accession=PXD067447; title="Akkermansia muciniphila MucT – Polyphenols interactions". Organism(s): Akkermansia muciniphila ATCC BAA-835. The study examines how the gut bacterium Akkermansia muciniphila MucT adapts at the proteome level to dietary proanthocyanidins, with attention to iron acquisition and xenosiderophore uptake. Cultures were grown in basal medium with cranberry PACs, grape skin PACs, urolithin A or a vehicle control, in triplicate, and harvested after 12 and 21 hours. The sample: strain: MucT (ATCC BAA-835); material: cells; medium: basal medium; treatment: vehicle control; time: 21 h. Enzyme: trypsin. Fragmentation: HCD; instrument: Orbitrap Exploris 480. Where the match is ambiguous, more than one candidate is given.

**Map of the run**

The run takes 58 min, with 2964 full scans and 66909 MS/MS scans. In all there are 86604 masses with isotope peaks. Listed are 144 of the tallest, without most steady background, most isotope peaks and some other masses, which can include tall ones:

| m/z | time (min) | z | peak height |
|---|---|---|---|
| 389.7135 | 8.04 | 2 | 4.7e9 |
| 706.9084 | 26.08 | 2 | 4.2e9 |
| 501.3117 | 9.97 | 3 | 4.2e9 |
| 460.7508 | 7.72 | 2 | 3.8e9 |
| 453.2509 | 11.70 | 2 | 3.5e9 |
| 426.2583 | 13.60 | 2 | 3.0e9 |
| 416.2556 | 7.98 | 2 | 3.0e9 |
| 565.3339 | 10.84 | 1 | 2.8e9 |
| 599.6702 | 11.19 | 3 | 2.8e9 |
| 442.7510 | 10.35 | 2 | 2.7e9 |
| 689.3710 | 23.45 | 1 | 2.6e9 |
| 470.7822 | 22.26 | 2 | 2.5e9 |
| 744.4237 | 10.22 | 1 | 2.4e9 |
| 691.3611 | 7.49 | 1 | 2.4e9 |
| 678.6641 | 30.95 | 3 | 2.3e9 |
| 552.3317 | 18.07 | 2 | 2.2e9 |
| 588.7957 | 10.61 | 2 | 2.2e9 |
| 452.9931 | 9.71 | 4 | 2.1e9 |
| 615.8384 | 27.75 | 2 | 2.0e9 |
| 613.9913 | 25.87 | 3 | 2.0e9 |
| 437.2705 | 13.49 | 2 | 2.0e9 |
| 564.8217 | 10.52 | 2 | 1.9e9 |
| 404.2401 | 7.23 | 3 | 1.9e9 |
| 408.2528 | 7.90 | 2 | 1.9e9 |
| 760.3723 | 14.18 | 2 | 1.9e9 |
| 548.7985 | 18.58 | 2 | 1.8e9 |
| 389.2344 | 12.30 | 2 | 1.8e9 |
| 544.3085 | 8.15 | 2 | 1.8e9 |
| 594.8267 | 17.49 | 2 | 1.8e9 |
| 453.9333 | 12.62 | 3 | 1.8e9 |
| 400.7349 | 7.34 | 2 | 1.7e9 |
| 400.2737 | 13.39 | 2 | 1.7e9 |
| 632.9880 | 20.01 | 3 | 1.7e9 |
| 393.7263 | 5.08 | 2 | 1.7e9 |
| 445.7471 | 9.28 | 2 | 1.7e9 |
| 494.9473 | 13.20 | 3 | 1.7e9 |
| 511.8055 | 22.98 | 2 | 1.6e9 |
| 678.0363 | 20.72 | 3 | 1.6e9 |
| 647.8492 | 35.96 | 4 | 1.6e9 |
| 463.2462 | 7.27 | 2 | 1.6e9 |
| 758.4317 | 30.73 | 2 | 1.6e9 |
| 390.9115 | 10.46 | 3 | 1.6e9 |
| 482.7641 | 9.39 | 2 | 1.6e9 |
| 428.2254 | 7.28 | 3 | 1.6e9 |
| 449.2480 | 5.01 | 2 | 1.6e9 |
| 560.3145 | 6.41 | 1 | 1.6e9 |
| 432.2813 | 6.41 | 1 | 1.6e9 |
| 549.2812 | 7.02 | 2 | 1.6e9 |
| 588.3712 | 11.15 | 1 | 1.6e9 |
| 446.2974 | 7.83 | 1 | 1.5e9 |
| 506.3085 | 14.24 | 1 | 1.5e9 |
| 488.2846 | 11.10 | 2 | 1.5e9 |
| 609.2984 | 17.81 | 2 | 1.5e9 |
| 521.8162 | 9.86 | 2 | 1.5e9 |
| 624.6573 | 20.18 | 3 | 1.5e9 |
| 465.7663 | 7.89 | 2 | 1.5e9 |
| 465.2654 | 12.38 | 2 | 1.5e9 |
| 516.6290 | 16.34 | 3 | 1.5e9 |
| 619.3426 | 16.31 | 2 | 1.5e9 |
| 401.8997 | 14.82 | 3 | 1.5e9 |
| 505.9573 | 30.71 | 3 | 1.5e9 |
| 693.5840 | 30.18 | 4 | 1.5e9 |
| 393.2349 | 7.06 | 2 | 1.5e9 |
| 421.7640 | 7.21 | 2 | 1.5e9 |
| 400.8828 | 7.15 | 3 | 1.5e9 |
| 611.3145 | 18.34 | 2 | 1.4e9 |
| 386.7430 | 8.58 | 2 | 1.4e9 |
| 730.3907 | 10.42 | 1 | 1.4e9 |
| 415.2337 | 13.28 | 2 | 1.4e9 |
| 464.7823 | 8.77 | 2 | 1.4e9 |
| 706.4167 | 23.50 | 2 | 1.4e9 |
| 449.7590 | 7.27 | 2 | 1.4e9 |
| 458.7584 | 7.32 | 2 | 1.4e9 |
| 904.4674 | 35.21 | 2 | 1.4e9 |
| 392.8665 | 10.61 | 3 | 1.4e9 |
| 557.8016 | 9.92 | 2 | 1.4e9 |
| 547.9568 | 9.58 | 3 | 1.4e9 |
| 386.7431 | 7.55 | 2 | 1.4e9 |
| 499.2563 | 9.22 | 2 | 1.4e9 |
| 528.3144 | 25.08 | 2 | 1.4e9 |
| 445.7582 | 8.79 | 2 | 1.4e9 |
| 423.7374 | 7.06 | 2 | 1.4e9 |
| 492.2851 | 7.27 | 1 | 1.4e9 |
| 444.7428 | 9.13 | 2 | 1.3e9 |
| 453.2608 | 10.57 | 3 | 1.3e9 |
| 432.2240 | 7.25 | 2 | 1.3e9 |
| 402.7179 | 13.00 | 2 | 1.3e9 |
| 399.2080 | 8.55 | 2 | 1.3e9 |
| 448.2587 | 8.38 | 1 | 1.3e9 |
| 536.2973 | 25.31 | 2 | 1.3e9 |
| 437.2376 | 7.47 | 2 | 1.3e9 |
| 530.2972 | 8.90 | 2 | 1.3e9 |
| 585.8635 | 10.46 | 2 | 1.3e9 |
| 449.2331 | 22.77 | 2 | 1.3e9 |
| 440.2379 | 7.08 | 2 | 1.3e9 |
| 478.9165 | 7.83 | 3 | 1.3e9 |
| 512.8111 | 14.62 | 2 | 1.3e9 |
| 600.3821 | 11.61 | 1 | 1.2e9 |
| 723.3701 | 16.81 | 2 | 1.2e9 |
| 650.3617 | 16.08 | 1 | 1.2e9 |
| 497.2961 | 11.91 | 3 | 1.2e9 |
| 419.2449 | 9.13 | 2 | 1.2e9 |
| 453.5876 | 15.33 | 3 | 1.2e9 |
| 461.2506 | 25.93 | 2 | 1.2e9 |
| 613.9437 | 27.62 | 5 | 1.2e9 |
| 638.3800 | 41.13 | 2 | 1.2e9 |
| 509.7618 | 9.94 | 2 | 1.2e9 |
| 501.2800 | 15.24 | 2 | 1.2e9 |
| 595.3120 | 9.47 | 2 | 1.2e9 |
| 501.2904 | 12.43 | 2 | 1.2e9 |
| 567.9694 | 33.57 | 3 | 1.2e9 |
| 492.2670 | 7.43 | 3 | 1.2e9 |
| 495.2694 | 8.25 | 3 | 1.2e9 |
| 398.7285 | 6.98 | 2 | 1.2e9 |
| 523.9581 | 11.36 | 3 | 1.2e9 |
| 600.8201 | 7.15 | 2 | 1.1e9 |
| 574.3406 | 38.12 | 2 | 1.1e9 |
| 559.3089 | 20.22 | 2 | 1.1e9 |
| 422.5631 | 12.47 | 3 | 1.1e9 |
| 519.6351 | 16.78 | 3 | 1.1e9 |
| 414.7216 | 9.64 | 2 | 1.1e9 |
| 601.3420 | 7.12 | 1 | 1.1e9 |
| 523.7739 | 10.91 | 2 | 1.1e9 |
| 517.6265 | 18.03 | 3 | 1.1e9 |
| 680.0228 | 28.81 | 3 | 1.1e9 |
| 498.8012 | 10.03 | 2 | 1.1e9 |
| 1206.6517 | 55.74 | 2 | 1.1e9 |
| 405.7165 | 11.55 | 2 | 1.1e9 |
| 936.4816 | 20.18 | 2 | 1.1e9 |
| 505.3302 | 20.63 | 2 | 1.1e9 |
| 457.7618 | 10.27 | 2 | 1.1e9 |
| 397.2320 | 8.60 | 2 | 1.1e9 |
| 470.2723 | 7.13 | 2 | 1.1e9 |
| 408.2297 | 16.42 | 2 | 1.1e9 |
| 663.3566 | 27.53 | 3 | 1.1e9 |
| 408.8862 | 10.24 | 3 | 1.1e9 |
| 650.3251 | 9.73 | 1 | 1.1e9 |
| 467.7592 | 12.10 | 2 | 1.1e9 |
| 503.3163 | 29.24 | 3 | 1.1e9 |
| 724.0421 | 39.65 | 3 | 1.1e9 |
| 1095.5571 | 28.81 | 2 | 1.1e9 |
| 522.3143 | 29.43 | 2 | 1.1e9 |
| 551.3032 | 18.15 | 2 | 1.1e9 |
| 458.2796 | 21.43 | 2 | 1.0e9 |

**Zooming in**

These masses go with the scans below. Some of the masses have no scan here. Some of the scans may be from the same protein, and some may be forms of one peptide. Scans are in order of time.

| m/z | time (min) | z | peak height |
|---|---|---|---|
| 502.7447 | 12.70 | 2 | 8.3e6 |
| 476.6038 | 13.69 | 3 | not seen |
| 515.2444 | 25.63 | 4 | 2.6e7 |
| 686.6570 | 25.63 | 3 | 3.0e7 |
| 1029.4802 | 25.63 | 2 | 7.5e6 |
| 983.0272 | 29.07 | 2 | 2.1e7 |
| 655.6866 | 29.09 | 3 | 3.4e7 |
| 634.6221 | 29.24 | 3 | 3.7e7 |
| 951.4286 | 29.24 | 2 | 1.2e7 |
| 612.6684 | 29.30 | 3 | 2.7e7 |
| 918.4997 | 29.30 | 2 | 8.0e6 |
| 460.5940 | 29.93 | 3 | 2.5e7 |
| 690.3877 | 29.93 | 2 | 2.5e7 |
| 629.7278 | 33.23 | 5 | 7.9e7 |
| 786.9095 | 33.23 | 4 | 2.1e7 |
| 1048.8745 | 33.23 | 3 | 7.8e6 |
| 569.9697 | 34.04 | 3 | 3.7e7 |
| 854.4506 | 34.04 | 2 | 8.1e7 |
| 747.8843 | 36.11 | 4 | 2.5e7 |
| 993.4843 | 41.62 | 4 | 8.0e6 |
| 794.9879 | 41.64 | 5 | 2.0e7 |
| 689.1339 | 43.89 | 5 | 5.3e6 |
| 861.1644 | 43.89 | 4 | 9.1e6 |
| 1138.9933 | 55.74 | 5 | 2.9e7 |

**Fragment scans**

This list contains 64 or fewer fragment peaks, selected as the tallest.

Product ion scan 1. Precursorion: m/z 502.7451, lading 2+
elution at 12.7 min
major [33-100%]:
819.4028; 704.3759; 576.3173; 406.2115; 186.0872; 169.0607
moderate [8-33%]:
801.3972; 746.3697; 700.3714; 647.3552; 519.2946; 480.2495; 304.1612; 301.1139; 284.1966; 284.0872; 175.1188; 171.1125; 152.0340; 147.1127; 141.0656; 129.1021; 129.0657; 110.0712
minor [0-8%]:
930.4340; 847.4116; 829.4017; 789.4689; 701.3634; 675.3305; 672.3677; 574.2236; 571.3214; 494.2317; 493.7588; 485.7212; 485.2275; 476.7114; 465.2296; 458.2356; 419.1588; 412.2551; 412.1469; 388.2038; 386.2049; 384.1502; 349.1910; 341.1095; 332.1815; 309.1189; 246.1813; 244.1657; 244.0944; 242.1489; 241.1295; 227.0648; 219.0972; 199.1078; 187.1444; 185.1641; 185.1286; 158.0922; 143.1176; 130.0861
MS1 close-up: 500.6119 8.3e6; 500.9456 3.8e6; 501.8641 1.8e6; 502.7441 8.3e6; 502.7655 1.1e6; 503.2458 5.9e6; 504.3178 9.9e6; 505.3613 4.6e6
Fragment matches: 147.1127 -> y1; 246.1813 -> y2; 349.1910 -> y3; 406.2115 -> y4; 519.2946 -> y5; 576.3173 -> y6; 647.3552 -> y7; 704.3759 -> y8; 819.4028 -> y9; 186.0872 -> b2; 301.1139 -> b3; 129.1021 -> y1-18; 130.0861 -> y1-17; 388.2038 -> y4-18; 801.3972 -> y9-18; 930.4340 -> y10-17; 465.2296 -> y10-18(2+); 169.0607 -> b2-17; 284.0872 -> b3-17; 341.1095 -> b4-17; 412.1469 -> b5-17; 158.0922 -> a2; 494.2317 -> p-17(2+); 129.0657 -> internal GA; 143.1176 -> internal GI-28; 171.1125 -> internal GI; 242.1489 -> internal AGI; 244.0944 -> internal QD
Possible sequences:
1. GQDGAGIGCVK 99%

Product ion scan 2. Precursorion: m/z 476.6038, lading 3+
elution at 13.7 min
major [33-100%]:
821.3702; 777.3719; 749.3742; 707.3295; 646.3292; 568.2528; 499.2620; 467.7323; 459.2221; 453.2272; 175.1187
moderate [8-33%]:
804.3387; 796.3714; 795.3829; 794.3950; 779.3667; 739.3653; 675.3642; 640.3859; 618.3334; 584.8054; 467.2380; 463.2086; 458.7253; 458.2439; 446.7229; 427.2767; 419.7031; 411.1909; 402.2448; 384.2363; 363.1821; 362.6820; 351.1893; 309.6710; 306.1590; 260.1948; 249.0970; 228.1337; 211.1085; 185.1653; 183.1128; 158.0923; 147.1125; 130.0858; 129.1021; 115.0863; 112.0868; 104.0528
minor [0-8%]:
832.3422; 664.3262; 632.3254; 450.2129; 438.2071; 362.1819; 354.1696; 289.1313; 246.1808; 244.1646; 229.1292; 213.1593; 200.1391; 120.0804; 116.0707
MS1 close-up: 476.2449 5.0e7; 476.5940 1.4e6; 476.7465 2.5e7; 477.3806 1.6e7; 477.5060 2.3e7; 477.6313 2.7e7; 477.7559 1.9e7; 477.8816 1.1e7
Fragment matches: nothing assigned
Possible sequences: no reliable match
Seems to contain ions of: LNRDFMR [z=2] - 175.1187 -> y1; 228.1337 -> b2; 306.1590 -> y2; 384.2363 -> b3; 453.2272 -> y3; 499.2620 -> b4; 568.2528 -> y4; 646.3292 -> b5; 777.3719 -> b6

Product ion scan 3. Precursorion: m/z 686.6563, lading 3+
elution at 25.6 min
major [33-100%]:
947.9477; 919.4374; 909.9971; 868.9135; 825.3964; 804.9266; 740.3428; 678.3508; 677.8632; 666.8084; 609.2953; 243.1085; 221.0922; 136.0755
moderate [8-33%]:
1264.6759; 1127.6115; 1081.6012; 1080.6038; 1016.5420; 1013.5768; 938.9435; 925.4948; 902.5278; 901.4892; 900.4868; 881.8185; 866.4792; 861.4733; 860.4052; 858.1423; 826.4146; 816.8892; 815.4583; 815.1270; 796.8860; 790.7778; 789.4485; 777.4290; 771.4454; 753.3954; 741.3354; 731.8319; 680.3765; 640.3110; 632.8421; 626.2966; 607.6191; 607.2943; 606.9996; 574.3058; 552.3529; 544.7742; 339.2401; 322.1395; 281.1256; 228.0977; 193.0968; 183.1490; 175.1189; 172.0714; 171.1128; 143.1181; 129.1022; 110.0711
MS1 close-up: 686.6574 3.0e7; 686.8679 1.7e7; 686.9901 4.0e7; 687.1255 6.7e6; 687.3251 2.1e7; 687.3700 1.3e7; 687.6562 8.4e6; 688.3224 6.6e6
Fragment matches: 175.1189 -> y1; 544.7742 -> y9(2+); 609.2953 -> y10(2+); 666.8084 -> y11(2+); 740.3428 -> y12(2+); 796.8860 -> y13(2+); 825.3964 -> y14(2+); 868.9135 -> y15(2+); 919.4374 -> y16(2+); 947.9477 -> y17(2+); 221.0922 -> b2; 322.1395 -> b3; 731.8319 -> y12-17(2+); 816.8892 -> y14-17(2+); 860.4052 -> y15-17(2+); 938.9435 -> y17-18(2+); 193.0968 -> a2; 143.1181 -> internal GL-28; 171.1128 -> internal GL; 110.0711 -> imm H; 136.0755 -> imm Y
Possible sequences:
1. YGTSGLFDEGSCHPYLRR 99%
Likely also present: QYSKLLAMYGAK [z=2] - 640.3110 -> y6; 753.3954 -> y7; 866.4792 -> y8; 1081.6012 -> y10

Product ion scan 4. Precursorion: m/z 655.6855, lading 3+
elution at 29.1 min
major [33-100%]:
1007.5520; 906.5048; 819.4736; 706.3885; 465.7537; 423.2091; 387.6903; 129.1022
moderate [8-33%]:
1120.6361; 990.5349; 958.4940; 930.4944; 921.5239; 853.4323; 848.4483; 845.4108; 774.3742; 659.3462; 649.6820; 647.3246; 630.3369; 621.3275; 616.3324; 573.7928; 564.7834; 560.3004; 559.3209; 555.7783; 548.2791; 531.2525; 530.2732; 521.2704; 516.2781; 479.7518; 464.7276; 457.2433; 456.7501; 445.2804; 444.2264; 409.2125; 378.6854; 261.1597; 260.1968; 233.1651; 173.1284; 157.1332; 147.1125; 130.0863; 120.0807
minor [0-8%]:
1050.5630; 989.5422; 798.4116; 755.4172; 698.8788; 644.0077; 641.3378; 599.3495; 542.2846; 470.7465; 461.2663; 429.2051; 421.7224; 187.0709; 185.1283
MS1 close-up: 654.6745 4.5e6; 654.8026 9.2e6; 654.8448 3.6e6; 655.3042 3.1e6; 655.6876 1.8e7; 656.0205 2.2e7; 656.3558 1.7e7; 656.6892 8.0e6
Fragment matches: 147.1125 -> y1; 260.1968 -> y2; 445.2804 -> y4; 559.3209 -> y5; 706.3885 -> y6; 819.4736 -> y7; 906.5048 -> y8; 1007.5520 -> y9; 1120.6361 -> y10; 531.2525 -> b5; 659.3462 -> b6; 774.3742 -> b7; 387.6903 -> b7(2+); 845.4108 -> b8; 423.2091 -> b8(2+); 958.4940 -> b9; 479.7518 -> b9(2+); 530.2732 -> b10(2+); 573.7928 -> b11(2+); 630.3369 -> b12(2+); 853.4323 -> b16(2+); 129.1022 -> y1-18; 130.0863 -> y1-17; 989.5422 -> y9-18; 990.5349 -> y9-17; 641.3378 -> b6-18; 378.6854 -> b7-18(2+); 470.7465 -> b9-18(2+); 521.2704 -> b10-18(2+); 564.7834 -> b11-18(2+); 621.3275 -> b12-18(2+); 930.4944 -> a9; 649.6820 -> p-18(3+); 157.1332 -> internal AL-28; 185.1283 -> internal AL; 187.0709 -> internal DA; 233.1651 -> internal IF-28; 261.1597 -> internal IF; 120.0807 -> imm F
Possible sequences:
1. TRDASKDALTSIFNGQIK 99%

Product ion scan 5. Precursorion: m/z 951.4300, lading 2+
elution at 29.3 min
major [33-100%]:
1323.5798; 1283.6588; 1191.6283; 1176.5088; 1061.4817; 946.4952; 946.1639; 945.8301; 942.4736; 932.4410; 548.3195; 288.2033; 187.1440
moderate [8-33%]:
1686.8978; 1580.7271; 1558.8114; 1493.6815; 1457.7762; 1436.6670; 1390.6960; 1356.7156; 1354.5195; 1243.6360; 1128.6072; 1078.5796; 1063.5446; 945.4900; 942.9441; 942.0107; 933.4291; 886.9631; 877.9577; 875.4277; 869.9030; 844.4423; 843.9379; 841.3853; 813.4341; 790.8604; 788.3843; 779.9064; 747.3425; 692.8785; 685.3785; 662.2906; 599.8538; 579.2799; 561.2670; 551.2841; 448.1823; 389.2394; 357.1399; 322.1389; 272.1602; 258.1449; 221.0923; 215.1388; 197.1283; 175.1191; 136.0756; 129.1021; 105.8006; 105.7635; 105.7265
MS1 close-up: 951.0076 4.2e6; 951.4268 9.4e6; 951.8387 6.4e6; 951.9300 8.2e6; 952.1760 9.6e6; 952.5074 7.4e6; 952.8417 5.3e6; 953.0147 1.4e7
Compared with scan 3, the neutral mass is about 156.10 Da lighter. Shared peaks include scan 3's b2, b3 and y1. Moved by the same mass, divided by the ion's charge: that scan's y12(2+) to 662.2906 (y11(2+) here), y14(2+) to 747.3425 (y13(2+) here), y15(2+) to 790.8604 (y14(2+) here), y17(2+) to 869.9030 (y16(2+) here).
Fragment matches: 175.1191 -> y1; 288.2033 -> y2; 548.3195 -> y4; 685.3785 -> y5; 788.3843 -> y6; 875.4277 -> y7; 932.4410 -> y8; 1061.4817 -> y9; 1176.5088 -> y10; 1323.5798 -> y11; 662.2906 -> y11(2+); 1436.6670 -> y12; 1493.6815 -> y13; 747.3425 -> y13(2+); 1580.7271 -> y14; 790.8604 -> y14(2+); 869.9030 -> y16(2+); 221.0923 -> b2; 322.1389 -> b3; 579.2799 -> b6; 841.3853 -> b8; 1354.5195 -> b13; 448.1823 -> b5-18; 561.2670 -> b6-18; 551.2841 -> a6; 258.1449 -> internal SGL; 136.0756 -> imm Y
Possible sequences:
1. YGTSGLFDEGSCHPYLR 99%

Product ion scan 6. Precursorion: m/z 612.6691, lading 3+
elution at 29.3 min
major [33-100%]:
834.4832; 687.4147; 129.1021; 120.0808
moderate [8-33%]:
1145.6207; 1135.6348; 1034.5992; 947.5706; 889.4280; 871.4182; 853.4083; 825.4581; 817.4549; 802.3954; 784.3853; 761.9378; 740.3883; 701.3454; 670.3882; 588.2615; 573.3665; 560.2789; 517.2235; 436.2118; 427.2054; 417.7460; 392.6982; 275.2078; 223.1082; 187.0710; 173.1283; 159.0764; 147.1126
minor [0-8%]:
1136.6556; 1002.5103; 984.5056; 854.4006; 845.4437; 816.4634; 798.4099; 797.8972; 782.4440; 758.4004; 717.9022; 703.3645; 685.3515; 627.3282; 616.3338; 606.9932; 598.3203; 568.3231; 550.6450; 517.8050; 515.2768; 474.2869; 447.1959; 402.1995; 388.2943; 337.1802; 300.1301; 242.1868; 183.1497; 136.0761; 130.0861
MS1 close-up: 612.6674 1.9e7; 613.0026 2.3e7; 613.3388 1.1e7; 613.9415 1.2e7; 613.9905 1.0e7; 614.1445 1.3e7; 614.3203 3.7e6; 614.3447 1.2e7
Fragment matches: 147.1126 -> y1; 275.2078 -> y2; 388.2943 -> y3; 573.3665 -> y5; 687.4147 -> y6; 834.4832 -> y7; 417.7460 -> y7(2+); 947.5706 -> y8; 474.2869 -> y8(2+); 1034.5992 -> y9; 517.8050 -> y9(2+); 1135.6348 -> y10; 568.3231 -> y10(2+); 717.9022 -> y13(2+); 825.4581 -> y15(2+); 550.6450 -> y15(3+); 187.0710 -> b2; 402.1995 -> b4; 517.2235 -> b5; 588.2615 -> b6; 701.3454 -> b7; 802.3954 -> b8; 889.4280 -> b9; 1002.5103 -> b10; 845.4437 -> b16(2+); 129.1021 -> y1-18; 130.0861 -> y1-17; 670.3882 -> y6-17; 817.4549 -> y7-17; 816.4634 -> y15-18(2+); 784.3853 -> b8-18; 392.6982 -> b8-18(2+); 871.4182 -> b9-18; 436.2118 -> b9-18(2+); 984.5056 -> b10-18; 159.0764 -> a2; 606.9932 -> p-17(3+); 242.1868 -> internal IK; 300.1301 -> internal NGQ; 447.1959 -> internal FNGQ; 120.0808 -> imm F
Possible sequences:
1. DASKDALTSIFNGQIKK 99%

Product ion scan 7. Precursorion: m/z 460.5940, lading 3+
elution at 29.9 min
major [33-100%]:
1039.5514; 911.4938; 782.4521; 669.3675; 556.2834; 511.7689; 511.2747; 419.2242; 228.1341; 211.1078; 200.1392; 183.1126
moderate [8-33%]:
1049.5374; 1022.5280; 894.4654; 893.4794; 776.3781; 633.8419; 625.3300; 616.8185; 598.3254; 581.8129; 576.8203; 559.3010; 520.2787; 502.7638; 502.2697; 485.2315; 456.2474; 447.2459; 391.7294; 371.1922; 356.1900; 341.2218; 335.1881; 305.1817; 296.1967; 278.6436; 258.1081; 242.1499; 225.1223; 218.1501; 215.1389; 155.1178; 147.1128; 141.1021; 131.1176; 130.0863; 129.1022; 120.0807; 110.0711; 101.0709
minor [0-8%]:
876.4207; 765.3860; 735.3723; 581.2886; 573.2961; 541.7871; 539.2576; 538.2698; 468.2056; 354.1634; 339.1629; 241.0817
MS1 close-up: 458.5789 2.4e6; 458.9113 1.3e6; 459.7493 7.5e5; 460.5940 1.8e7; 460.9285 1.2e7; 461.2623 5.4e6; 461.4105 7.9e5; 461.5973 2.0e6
Fragment matches: 147.1128 -> y1; 218.1501 -> y2; 305.1817 -> y3; 419.2242 -> y4; 556.2834 -> y5; 278.6436 -> y5(2+); 669.3675 -> y6; 335.1881 -> y6(2+); 782.4521 -> y7; 391.7294 -> y7(2+); 911.4938 -> y8; 456.2474 -> y8(2+); 1039.5514 -> y9; 520.2787 -> y9(2+); 576.8203 -> y10(2+); 633.8419 -> y11(2+); 228.1341 -> b2; 341.2218 -> b3; 581.8129 -> b10(2+); 129.1022 -> y1-18; 130.0863 -> y1-17; 538.2698 -> y5-18; 539.2576 -> y5-17; 893.4794 -> y8-18; 894.4654 -> y8-17; 447.2459 -> y8-18(2+); 1022.5280 -> y9-17; 511.2747 -> y9-18(2+); 511.7689 -> y9-17(2+); 625.3300 -> y11-17(2+); 211.1078 -> b2-17; 581.2886 -> b5-17; 573.2961 -> b10-17(2+); 200.1392 -> a2; 242.1499 -> internal IQ; 258.1081 -> internal QE; 356.1900 -> internal NIQ; 371.1922 -> internal IQE; 485.2315 -> internal NIQE; 101.0709 -> imm Q; 110.0711 -> imm H
Possible sequences:
1. LNIQEIIHNSAK 99%

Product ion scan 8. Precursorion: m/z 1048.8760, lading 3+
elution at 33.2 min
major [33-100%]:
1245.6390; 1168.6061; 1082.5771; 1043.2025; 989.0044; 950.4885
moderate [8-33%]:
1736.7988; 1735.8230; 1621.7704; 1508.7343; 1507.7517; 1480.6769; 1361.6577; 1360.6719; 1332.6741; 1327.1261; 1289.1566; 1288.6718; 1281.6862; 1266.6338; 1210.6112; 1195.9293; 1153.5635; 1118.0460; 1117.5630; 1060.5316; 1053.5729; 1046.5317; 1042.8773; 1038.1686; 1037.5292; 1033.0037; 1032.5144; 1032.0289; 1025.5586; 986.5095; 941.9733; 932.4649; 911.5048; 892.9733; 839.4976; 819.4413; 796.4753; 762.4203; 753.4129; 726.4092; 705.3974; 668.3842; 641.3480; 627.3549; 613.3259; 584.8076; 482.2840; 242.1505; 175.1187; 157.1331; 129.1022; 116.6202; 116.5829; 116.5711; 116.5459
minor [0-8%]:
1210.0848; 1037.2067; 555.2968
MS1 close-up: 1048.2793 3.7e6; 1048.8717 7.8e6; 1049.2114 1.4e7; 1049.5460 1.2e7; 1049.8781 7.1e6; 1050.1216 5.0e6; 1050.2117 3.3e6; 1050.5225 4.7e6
Fragment matches: 175.1187 -> y1; 482.2840 -> y4; 613.3259 -> y5; 726.4092 -> y6; 839.4976 -> y7; 1025.5586 -> y9; 1082.5771 -> y10; 1245.6390 -> y11; 1360.6719 -> y12; 1507.7517 -> y13; 1621.7704 -> y14; 1735.8230 -> y15; 932.4649 -> y16(2+); 989.0044 -> y17(2+); 1046.5317 -> y18(2+); 1117.5630 -> y20(2+); 555.2968 -> b5; 668.3842 -> b6; 796.4753 -> b7; 911.5048 -> b8; 1053.5729 -> b10; 1168.6061 -> b11; 584.8076 -> b11(2+); 1281.6862 -> b12; 641.3480 -> b12(2+); 705.3974 -> b13(2+); 762.4203 -> b14(2+); 819.4413 -> b15(2+); 892.9733 -> b16(2+); 950.4885 -> b17(2+); 1032.0289 -> b18(2+); 1060.5316 -> b19(2+); 1153.5635 -> b21(2+); 1266.6338 -> b23(2+); 753.4129 -> b14-18(2+); 941.9733 -> b17-17(2+); 1042.8773 -> p-18(3+); 1043.2025 -> p-17(3+)
Possible sequences:
1. RGQVNLKDAADIKNNFDYGGEILMGHLR 99%

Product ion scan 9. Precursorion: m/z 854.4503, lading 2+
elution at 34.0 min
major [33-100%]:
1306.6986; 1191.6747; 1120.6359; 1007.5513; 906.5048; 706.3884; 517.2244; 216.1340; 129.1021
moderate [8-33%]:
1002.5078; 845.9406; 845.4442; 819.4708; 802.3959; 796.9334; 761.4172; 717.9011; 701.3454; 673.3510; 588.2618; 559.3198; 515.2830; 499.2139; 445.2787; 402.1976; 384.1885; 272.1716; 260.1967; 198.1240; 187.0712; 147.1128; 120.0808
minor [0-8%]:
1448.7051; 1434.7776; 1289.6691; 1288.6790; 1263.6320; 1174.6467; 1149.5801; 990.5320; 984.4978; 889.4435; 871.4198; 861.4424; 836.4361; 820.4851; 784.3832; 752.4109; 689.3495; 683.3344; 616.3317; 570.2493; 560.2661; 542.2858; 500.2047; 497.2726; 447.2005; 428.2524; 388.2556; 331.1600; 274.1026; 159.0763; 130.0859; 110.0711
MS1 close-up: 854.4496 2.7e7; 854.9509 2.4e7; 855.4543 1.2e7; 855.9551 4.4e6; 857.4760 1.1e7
Relative to scan 6, this peptide measures about 128.10 Da lighter. The peaks in common include that scan's b2, b4, b5, b6, b7, b8, b10 and y1. Shifted by that mass: scan 6's y3 to 260.1967 (y2 here), y5 to 445.2787 (y4 here), y6 to 559.3198 (y5 here), y7 to 706.3884 (y6 here), y8 to 819.4708 (y7 here).
Fragment matches: 147.1128 -> y1; 260.1967 -> y2; 388.2556 -> y3; 445.2787 -> y4; 559.3198 -> y5; 706.3884 -> y6; 819.4708 -> y7; 906.5048 -> y8; 1007.5513 -> y9; 1120.6359 -> y10; 1191.6747 -> y11; 1306.6986 -> y12; 717.9011 -> y13(2+); 761.4172 -> y14(2+); 796.9334 -> y15(2+); 187.0712 -> b2; 274.1026 -> b3; 402.1976 -> b4; 517.2244 -> b5; 588.2618 -> b6; 701.3454 -> b7; 802.3959 -> b8; 1002.5078 -> b10; 1149.5801 -> b11; 1263.6320 -> b12; 1448.7051 -> b14; 129.1021 -> y1-18; 130.0859 -> y1-17; 428.2524 -> y4-17; 990.5320 -> y9-17; 1174.6467 -> y11-17; 1288.6790 -> y12-18; 1289.6691 -> y12-17; 752.4109 -> y14-18(2+); 384.1885 -> b4-18; 499.2139 -> b5-18; 570.2493 -> b6-18; 683.3344 -> b7-18; 784.3832 -> b8-18; 871.4198 -> b9-18; 984.4978 -> b10-18; 159.0763 -> a2; 560.2661 -> a6; 673.3510 -> a7; 845.4442 -> p-18(2+); 845.9406 -> p-17(2+); 198.1240 -> internal SK-18; 216.1340 -> internal SK; 331.1600 -> internal SKD; 447.2005 -> internal FNGQ; 120.0808 -> imm F
Possible sequences:
1. DASKDALTSIFNGQIK 99%

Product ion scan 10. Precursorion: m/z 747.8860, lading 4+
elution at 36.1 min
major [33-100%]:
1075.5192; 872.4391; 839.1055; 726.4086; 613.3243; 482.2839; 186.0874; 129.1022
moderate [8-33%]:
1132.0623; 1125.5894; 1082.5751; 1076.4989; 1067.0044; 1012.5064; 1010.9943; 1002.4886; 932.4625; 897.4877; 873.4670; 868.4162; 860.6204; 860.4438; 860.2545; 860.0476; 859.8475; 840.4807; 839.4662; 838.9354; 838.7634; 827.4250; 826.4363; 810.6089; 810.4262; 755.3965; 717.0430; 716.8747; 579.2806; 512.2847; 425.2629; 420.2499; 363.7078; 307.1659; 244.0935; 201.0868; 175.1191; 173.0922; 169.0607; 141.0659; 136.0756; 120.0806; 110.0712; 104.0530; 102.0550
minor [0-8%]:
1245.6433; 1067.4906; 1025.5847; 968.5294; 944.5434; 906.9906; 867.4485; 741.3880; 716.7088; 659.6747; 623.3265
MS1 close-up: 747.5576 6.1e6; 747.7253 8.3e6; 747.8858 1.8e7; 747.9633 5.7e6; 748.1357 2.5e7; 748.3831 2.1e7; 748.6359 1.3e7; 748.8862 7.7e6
Against scan 8, the neutral mass is about 156.09 Da lighter. Recurring here: scan 8's y1, y4, y5, y6, y10, y11 and y16(2+). Shifted by that mass: scan 8's b6 to 512.2847 (b5 here), b8 to 755.3965 (b7 here), b10 to 897.4877 (b9 here), b11 to 1012.5064 (b10 here), b12 to 1125.5894 (b11 here).
Fragment matches: 175.1191 -> y1; 425.2629 -> y3; 482.2839 -> y4; 613.3243 -> y5; 307.1659 -> y5(2+); 726.4086 -> y6; 363.7078 -> y6(2+); 420.2499 -> y7(2+); 968.5294 -> y8; 1082.5751 -> y10; 1245.6433 -> y11; 623.3265 -> y11(2+); 868.4162 -> y15(2+); 579.2806 -> y15(3+); 932.4625 -> y16(2+); 659.6747 -> y17(3+); 186.0874 -> b2; 512.2847 -> b5; 755.3965 -> b7; 826.4363 -> b8; 897.4877 -> b9; 1012.5064 -> b10; 1125.5894 -> b11; 741.3880 -> b14(2+); 872.4391 -> b16(2+); 1010.9943 -> b19(2+); 1075.5192 -> b20(2+); 1132.0623 -> b21(2+); 169.0607 -> b2-17; 1002.4886 -> b19-17(2+); 1067.0044 -> b20-17(2+); 244.0935 -> internal GGE; 102.0550 -> imm E; 104.0530 -> imm M; 110.0712 -> imm H; 120.0806 -> imm F; 136.0756 -> imm Y
Possible sequences:
1. GQVNLKDAADIKNNFDYGGEILMGHLR 90%

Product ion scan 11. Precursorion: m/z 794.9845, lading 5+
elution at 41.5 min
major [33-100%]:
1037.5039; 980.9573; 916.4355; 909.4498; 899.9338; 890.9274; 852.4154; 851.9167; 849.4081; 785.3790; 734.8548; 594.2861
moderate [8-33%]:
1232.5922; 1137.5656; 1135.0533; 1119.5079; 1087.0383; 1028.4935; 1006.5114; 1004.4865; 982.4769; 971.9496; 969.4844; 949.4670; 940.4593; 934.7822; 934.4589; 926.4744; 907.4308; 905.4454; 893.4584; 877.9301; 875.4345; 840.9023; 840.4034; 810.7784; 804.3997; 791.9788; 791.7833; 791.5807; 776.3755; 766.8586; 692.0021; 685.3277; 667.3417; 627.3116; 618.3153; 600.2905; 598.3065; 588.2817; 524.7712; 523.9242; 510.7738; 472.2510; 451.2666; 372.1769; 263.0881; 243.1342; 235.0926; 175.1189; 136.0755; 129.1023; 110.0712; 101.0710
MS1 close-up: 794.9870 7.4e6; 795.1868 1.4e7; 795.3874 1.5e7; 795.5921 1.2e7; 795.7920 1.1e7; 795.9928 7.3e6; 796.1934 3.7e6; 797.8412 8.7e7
Fragment matches: 175.1189 -> y1; 451.2666 -> y3; 667.3417 -> y5; 804.3997 -> y6; 875.4345 -> y7; 1004.4865 -> y8; 1119.5079 -> y9; 1232.5922 -> y10; 685.3277 -> y11(2+); 766.8586 -> y12(2+); 851.9167 -> y14(2+); 916.4355 -> y15(2+); 980.9573 -> y16(2+); 1037.5039 -> y17(2+); 692.0021 -> y17(3+); 1087.0383 -> y18(2+); 1137.5656 -> y19(2+); 852.4154 -> b7; 949.4670 -> b8; 524.7712 -> b9(2+); 598.3065 -> b10(2+); 734.8548 -> b13(2+); 785.3790 -> b14(2+); 523.9242 -> b14(3+); 849.4081 -> b15(2+); 899.9338 -> b16(2+); 600.2905 -> b16(3+); 1135.0533 -> b20(2+); 907.4308 -> y15-18(2+); 971.9496 -> y16-18(2+); 1028.4935 -> y17-18(2+); 776.3755 -> b14-18(2+); 840.4034 -> b15-18(2+); 840.9023 -> b15-17(2+); 890.9274 -> b16-18(2+); 940.4593 -> b17-18(2+); 791.5807 -> p-17(5+); 243.1342 -> internal IE; 372.1769 -> internal LEE; 101.0710 -> imm Q; 110.0712 -> imm H; 136.0755 -> imm Y; 791.7833 -> p-17(5+) M+1; 791.9788 -> p-17(5+) M+2
Possible sequences:
1. MIERGQHPVFGTDTQTVLEEIGYHLDEAHTDLYR 99%

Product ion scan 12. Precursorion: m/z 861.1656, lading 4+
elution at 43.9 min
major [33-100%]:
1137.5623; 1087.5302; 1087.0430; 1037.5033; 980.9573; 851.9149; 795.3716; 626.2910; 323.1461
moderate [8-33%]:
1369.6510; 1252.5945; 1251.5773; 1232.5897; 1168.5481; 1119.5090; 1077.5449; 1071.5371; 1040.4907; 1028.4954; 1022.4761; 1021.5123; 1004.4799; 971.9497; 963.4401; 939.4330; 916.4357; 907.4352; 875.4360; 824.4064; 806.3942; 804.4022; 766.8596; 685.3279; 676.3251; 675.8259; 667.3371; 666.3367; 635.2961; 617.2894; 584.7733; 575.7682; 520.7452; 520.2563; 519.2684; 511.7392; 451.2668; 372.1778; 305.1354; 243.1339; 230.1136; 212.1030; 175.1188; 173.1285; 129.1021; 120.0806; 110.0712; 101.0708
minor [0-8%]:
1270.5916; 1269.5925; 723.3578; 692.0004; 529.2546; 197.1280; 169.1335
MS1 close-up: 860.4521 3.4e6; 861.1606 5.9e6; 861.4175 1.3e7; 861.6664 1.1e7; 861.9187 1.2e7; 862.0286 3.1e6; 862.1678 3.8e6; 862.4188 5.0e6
Against scan 11, this peptide measures about 529.25 Da lighter. Shared peaks include scan 11's y12(2+), y14(2+), y15(2+), y16(2+), y17(2+), y17(3+), y18(2+) and y19(2+). Moved by the same mass, divided by the ion's charge: that scan's b14(2+) to 520.7452 (b10(2+) here), b15(2+) to 584.7733 (b11(2+) here), b16(2+) to 635.2961 (b12(2+) here).
Fragment matches: 175.1188 -> y1; 451.2668 -> y3; 667.3371 -> y5; 804.4022 -> y6; 875.4360 -> y7; 1004.4799 -> y8; 1119.5090 -> y9; 1232.5897 -> y10; 1369.6510 -> y11; 685.3279 -> y11(2+); 766.8596 -> y12(2+); 795.3716 -> y13(2+); 851.9149 -> y14(2+); 916.4357 -> y15(2+); 980.9573 -> y16(2+); 1037.5033 -> y17(2+); 692.0004 -> y17(3+); 1087.0430 -> y18(2+); 1137.5623 -> y19(2+); 323.1461 -> b3; 519.2684 -> b5; 666.3367 -> b6; 723.3578 -> b7; 824.4064 -> b8; 939.4330 -> b9; 1040.4907 -> b10; 520.7452 -> b10(2+); 1168.5481 -> b11; 584.7733 -> b11(2+); 1269.5925 -> b12; 635.2961 -> b12(2+); 907.4352 -> y15-18(2+); 971.9497 -> y16-18(2+); 305.1354 -> b3-18; 806.3942 -> b8-18; 1022.4761 -> b10-18; 511.7392 -> b10-18(2+); 575.7682 -> b11-18(2+); 1251.5773 -> b12-18; 626.2910 -> b12-18(2+); 675.8259 -> b13-18(2+); 676.3251 -> b13-17(2+); 1028.4954 -> b19-17(2+); 169.1335 -> internal PV-28; 197.1280 -> internal PV; 212.1030 -> internal TQ-18; 230.1136 -> internal TQ; 243.1339 -> internal LE; 372.1778 -> internal LEE; 617.2894 -> internal PVFGTD; 101.0708 -> imm Q; 110.0712 -> imm H; 120.0806 -> imm F; 1270.5916 -> b12 M+1
Possible sequences:
1. GQHPVFGTDTQTVLEEIGYHLDEAHTDLYR 99%

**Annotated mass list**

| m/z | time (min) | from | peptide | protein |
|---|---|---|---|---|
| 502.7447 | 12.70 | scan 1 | GQDGAGIGCVK | Glutamine amidotransferase class-II (B2UNI4) |
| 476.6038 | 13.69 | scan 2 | unlabelled | - |
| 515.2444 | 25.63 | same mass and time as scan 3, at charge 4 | YGTSGLFDEGSCHPYLRR | Glutamine amidotransferase class-II (B2UNI4) |
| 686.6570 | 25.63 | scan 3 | YGTSGLFDEGSCHPYLRR | Glutamine amidotransferase class-II (B2UNI4) |
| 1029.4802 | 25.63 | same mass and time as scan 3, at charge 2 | YGTSGLFDEGSCHPYLRR | Glutamine amidotransferase class-II (B2UNI4) |
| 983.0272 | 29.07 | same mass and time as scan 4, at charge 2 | TRDASKDALTSIFNGQIK | Glutamine amidotransferase class-II (B2UNI4) |
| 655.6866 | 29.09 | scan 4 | TRDASKDALTSIFNGQIK | Glutamine amidotransferase class-II (B2UNI4) |
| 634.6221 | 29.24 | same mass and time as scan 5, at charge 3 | YGTSGLFDEGSCHPYLR | Glutamine amidotransferase class-II (B2UNI4) |
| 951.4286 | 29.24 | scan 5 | YGTSGLFDEGSCHPYLR | Glutamine amidotransferase class-II (B2UNI4) |
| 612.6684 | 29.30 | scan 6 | DASKDALTSIFNGQIKK | Glutamine amidotransferase class-II (B2UNI4) |
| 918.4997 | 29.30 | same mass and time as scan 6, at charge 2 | DASKDALTSIFNGQIKK | Glutamine amidotransferase class-II (B2UNI4) |
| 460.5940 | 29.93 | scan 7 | LNIQEIIHNSAK | Glutamine amidotransferase class-II (B2UNI4) |
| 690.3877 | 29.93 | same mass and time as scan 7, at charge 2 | LNIQEIIHNSAK | Glutamine amidotransferase class-II (B2UNI4) |
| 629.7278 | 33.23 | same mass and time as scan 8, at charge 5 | RGQVNLKDAADIKNNFDYGGEILMGHLR | Glutamine amidotransferase class-II (B2UNI4) |
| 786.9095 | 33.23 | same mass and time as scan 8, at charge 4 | RGQVNLKDAADIKNNFDYGGEILMGHLR | Glutamine amidotransferase class-II (B2UNI4) |
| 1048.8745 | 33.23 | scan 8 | RGQVNLKDAADIKNNFDYGGEILMGHLR | Glutamine amidotransferase class-II (B2UNI4) |
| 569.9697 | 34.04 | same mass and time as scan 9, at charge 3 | DASKDALTSIFNGQIK | Glutamine amidotransferase class-II (B2UNI4) |
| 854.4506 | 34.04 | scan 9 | DASKDALTSIFNGQIK | Glutamine amidotransferase class-II (B2UNI4) |
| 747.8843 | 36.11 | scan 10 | GQVNLKDAADIKNNFDYGGEILMGHLR | Glutamine amidotransferase class-II (B2UNI4) |
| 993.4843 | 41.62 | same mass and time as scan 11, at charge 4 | MIERGQHPVFGTDTQTVLEEIGYHLDEAHTDLYR | Glutamine amidotransferase class-II (B2UNI4) |
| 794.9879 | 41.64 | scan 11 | MIERGQHPVFGTDTQTVLEEIGYHLDEAHTDLYR | Glutamine amidotransferase class-II (B2UNI4) |
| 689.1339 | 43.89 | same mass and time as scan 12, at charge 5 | GQHPVFGTDTQTVLEEIGYHLDEAHTDLYR | Glutamine amidotransferase class-II (B2UNI4) |
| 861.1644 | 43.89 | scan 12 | GQHPVFGTDTQTVLEEIGYHLDEAHTDLYR | Glutamine amidotransferase class-II (B2UNI4) |
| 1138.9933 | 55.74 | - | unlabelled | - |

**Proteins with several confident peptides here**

- Scans 1, 3, 4, 5, 6, 7, 8, 9, 10, 11 and 12: 11 peptides of Glutamine amidotransferase class-II (Amuc_0458, B2UNI4). These scans cover residues 48-58, 71-89, 96-141, 167-200 and 220-231 of its 639 residues.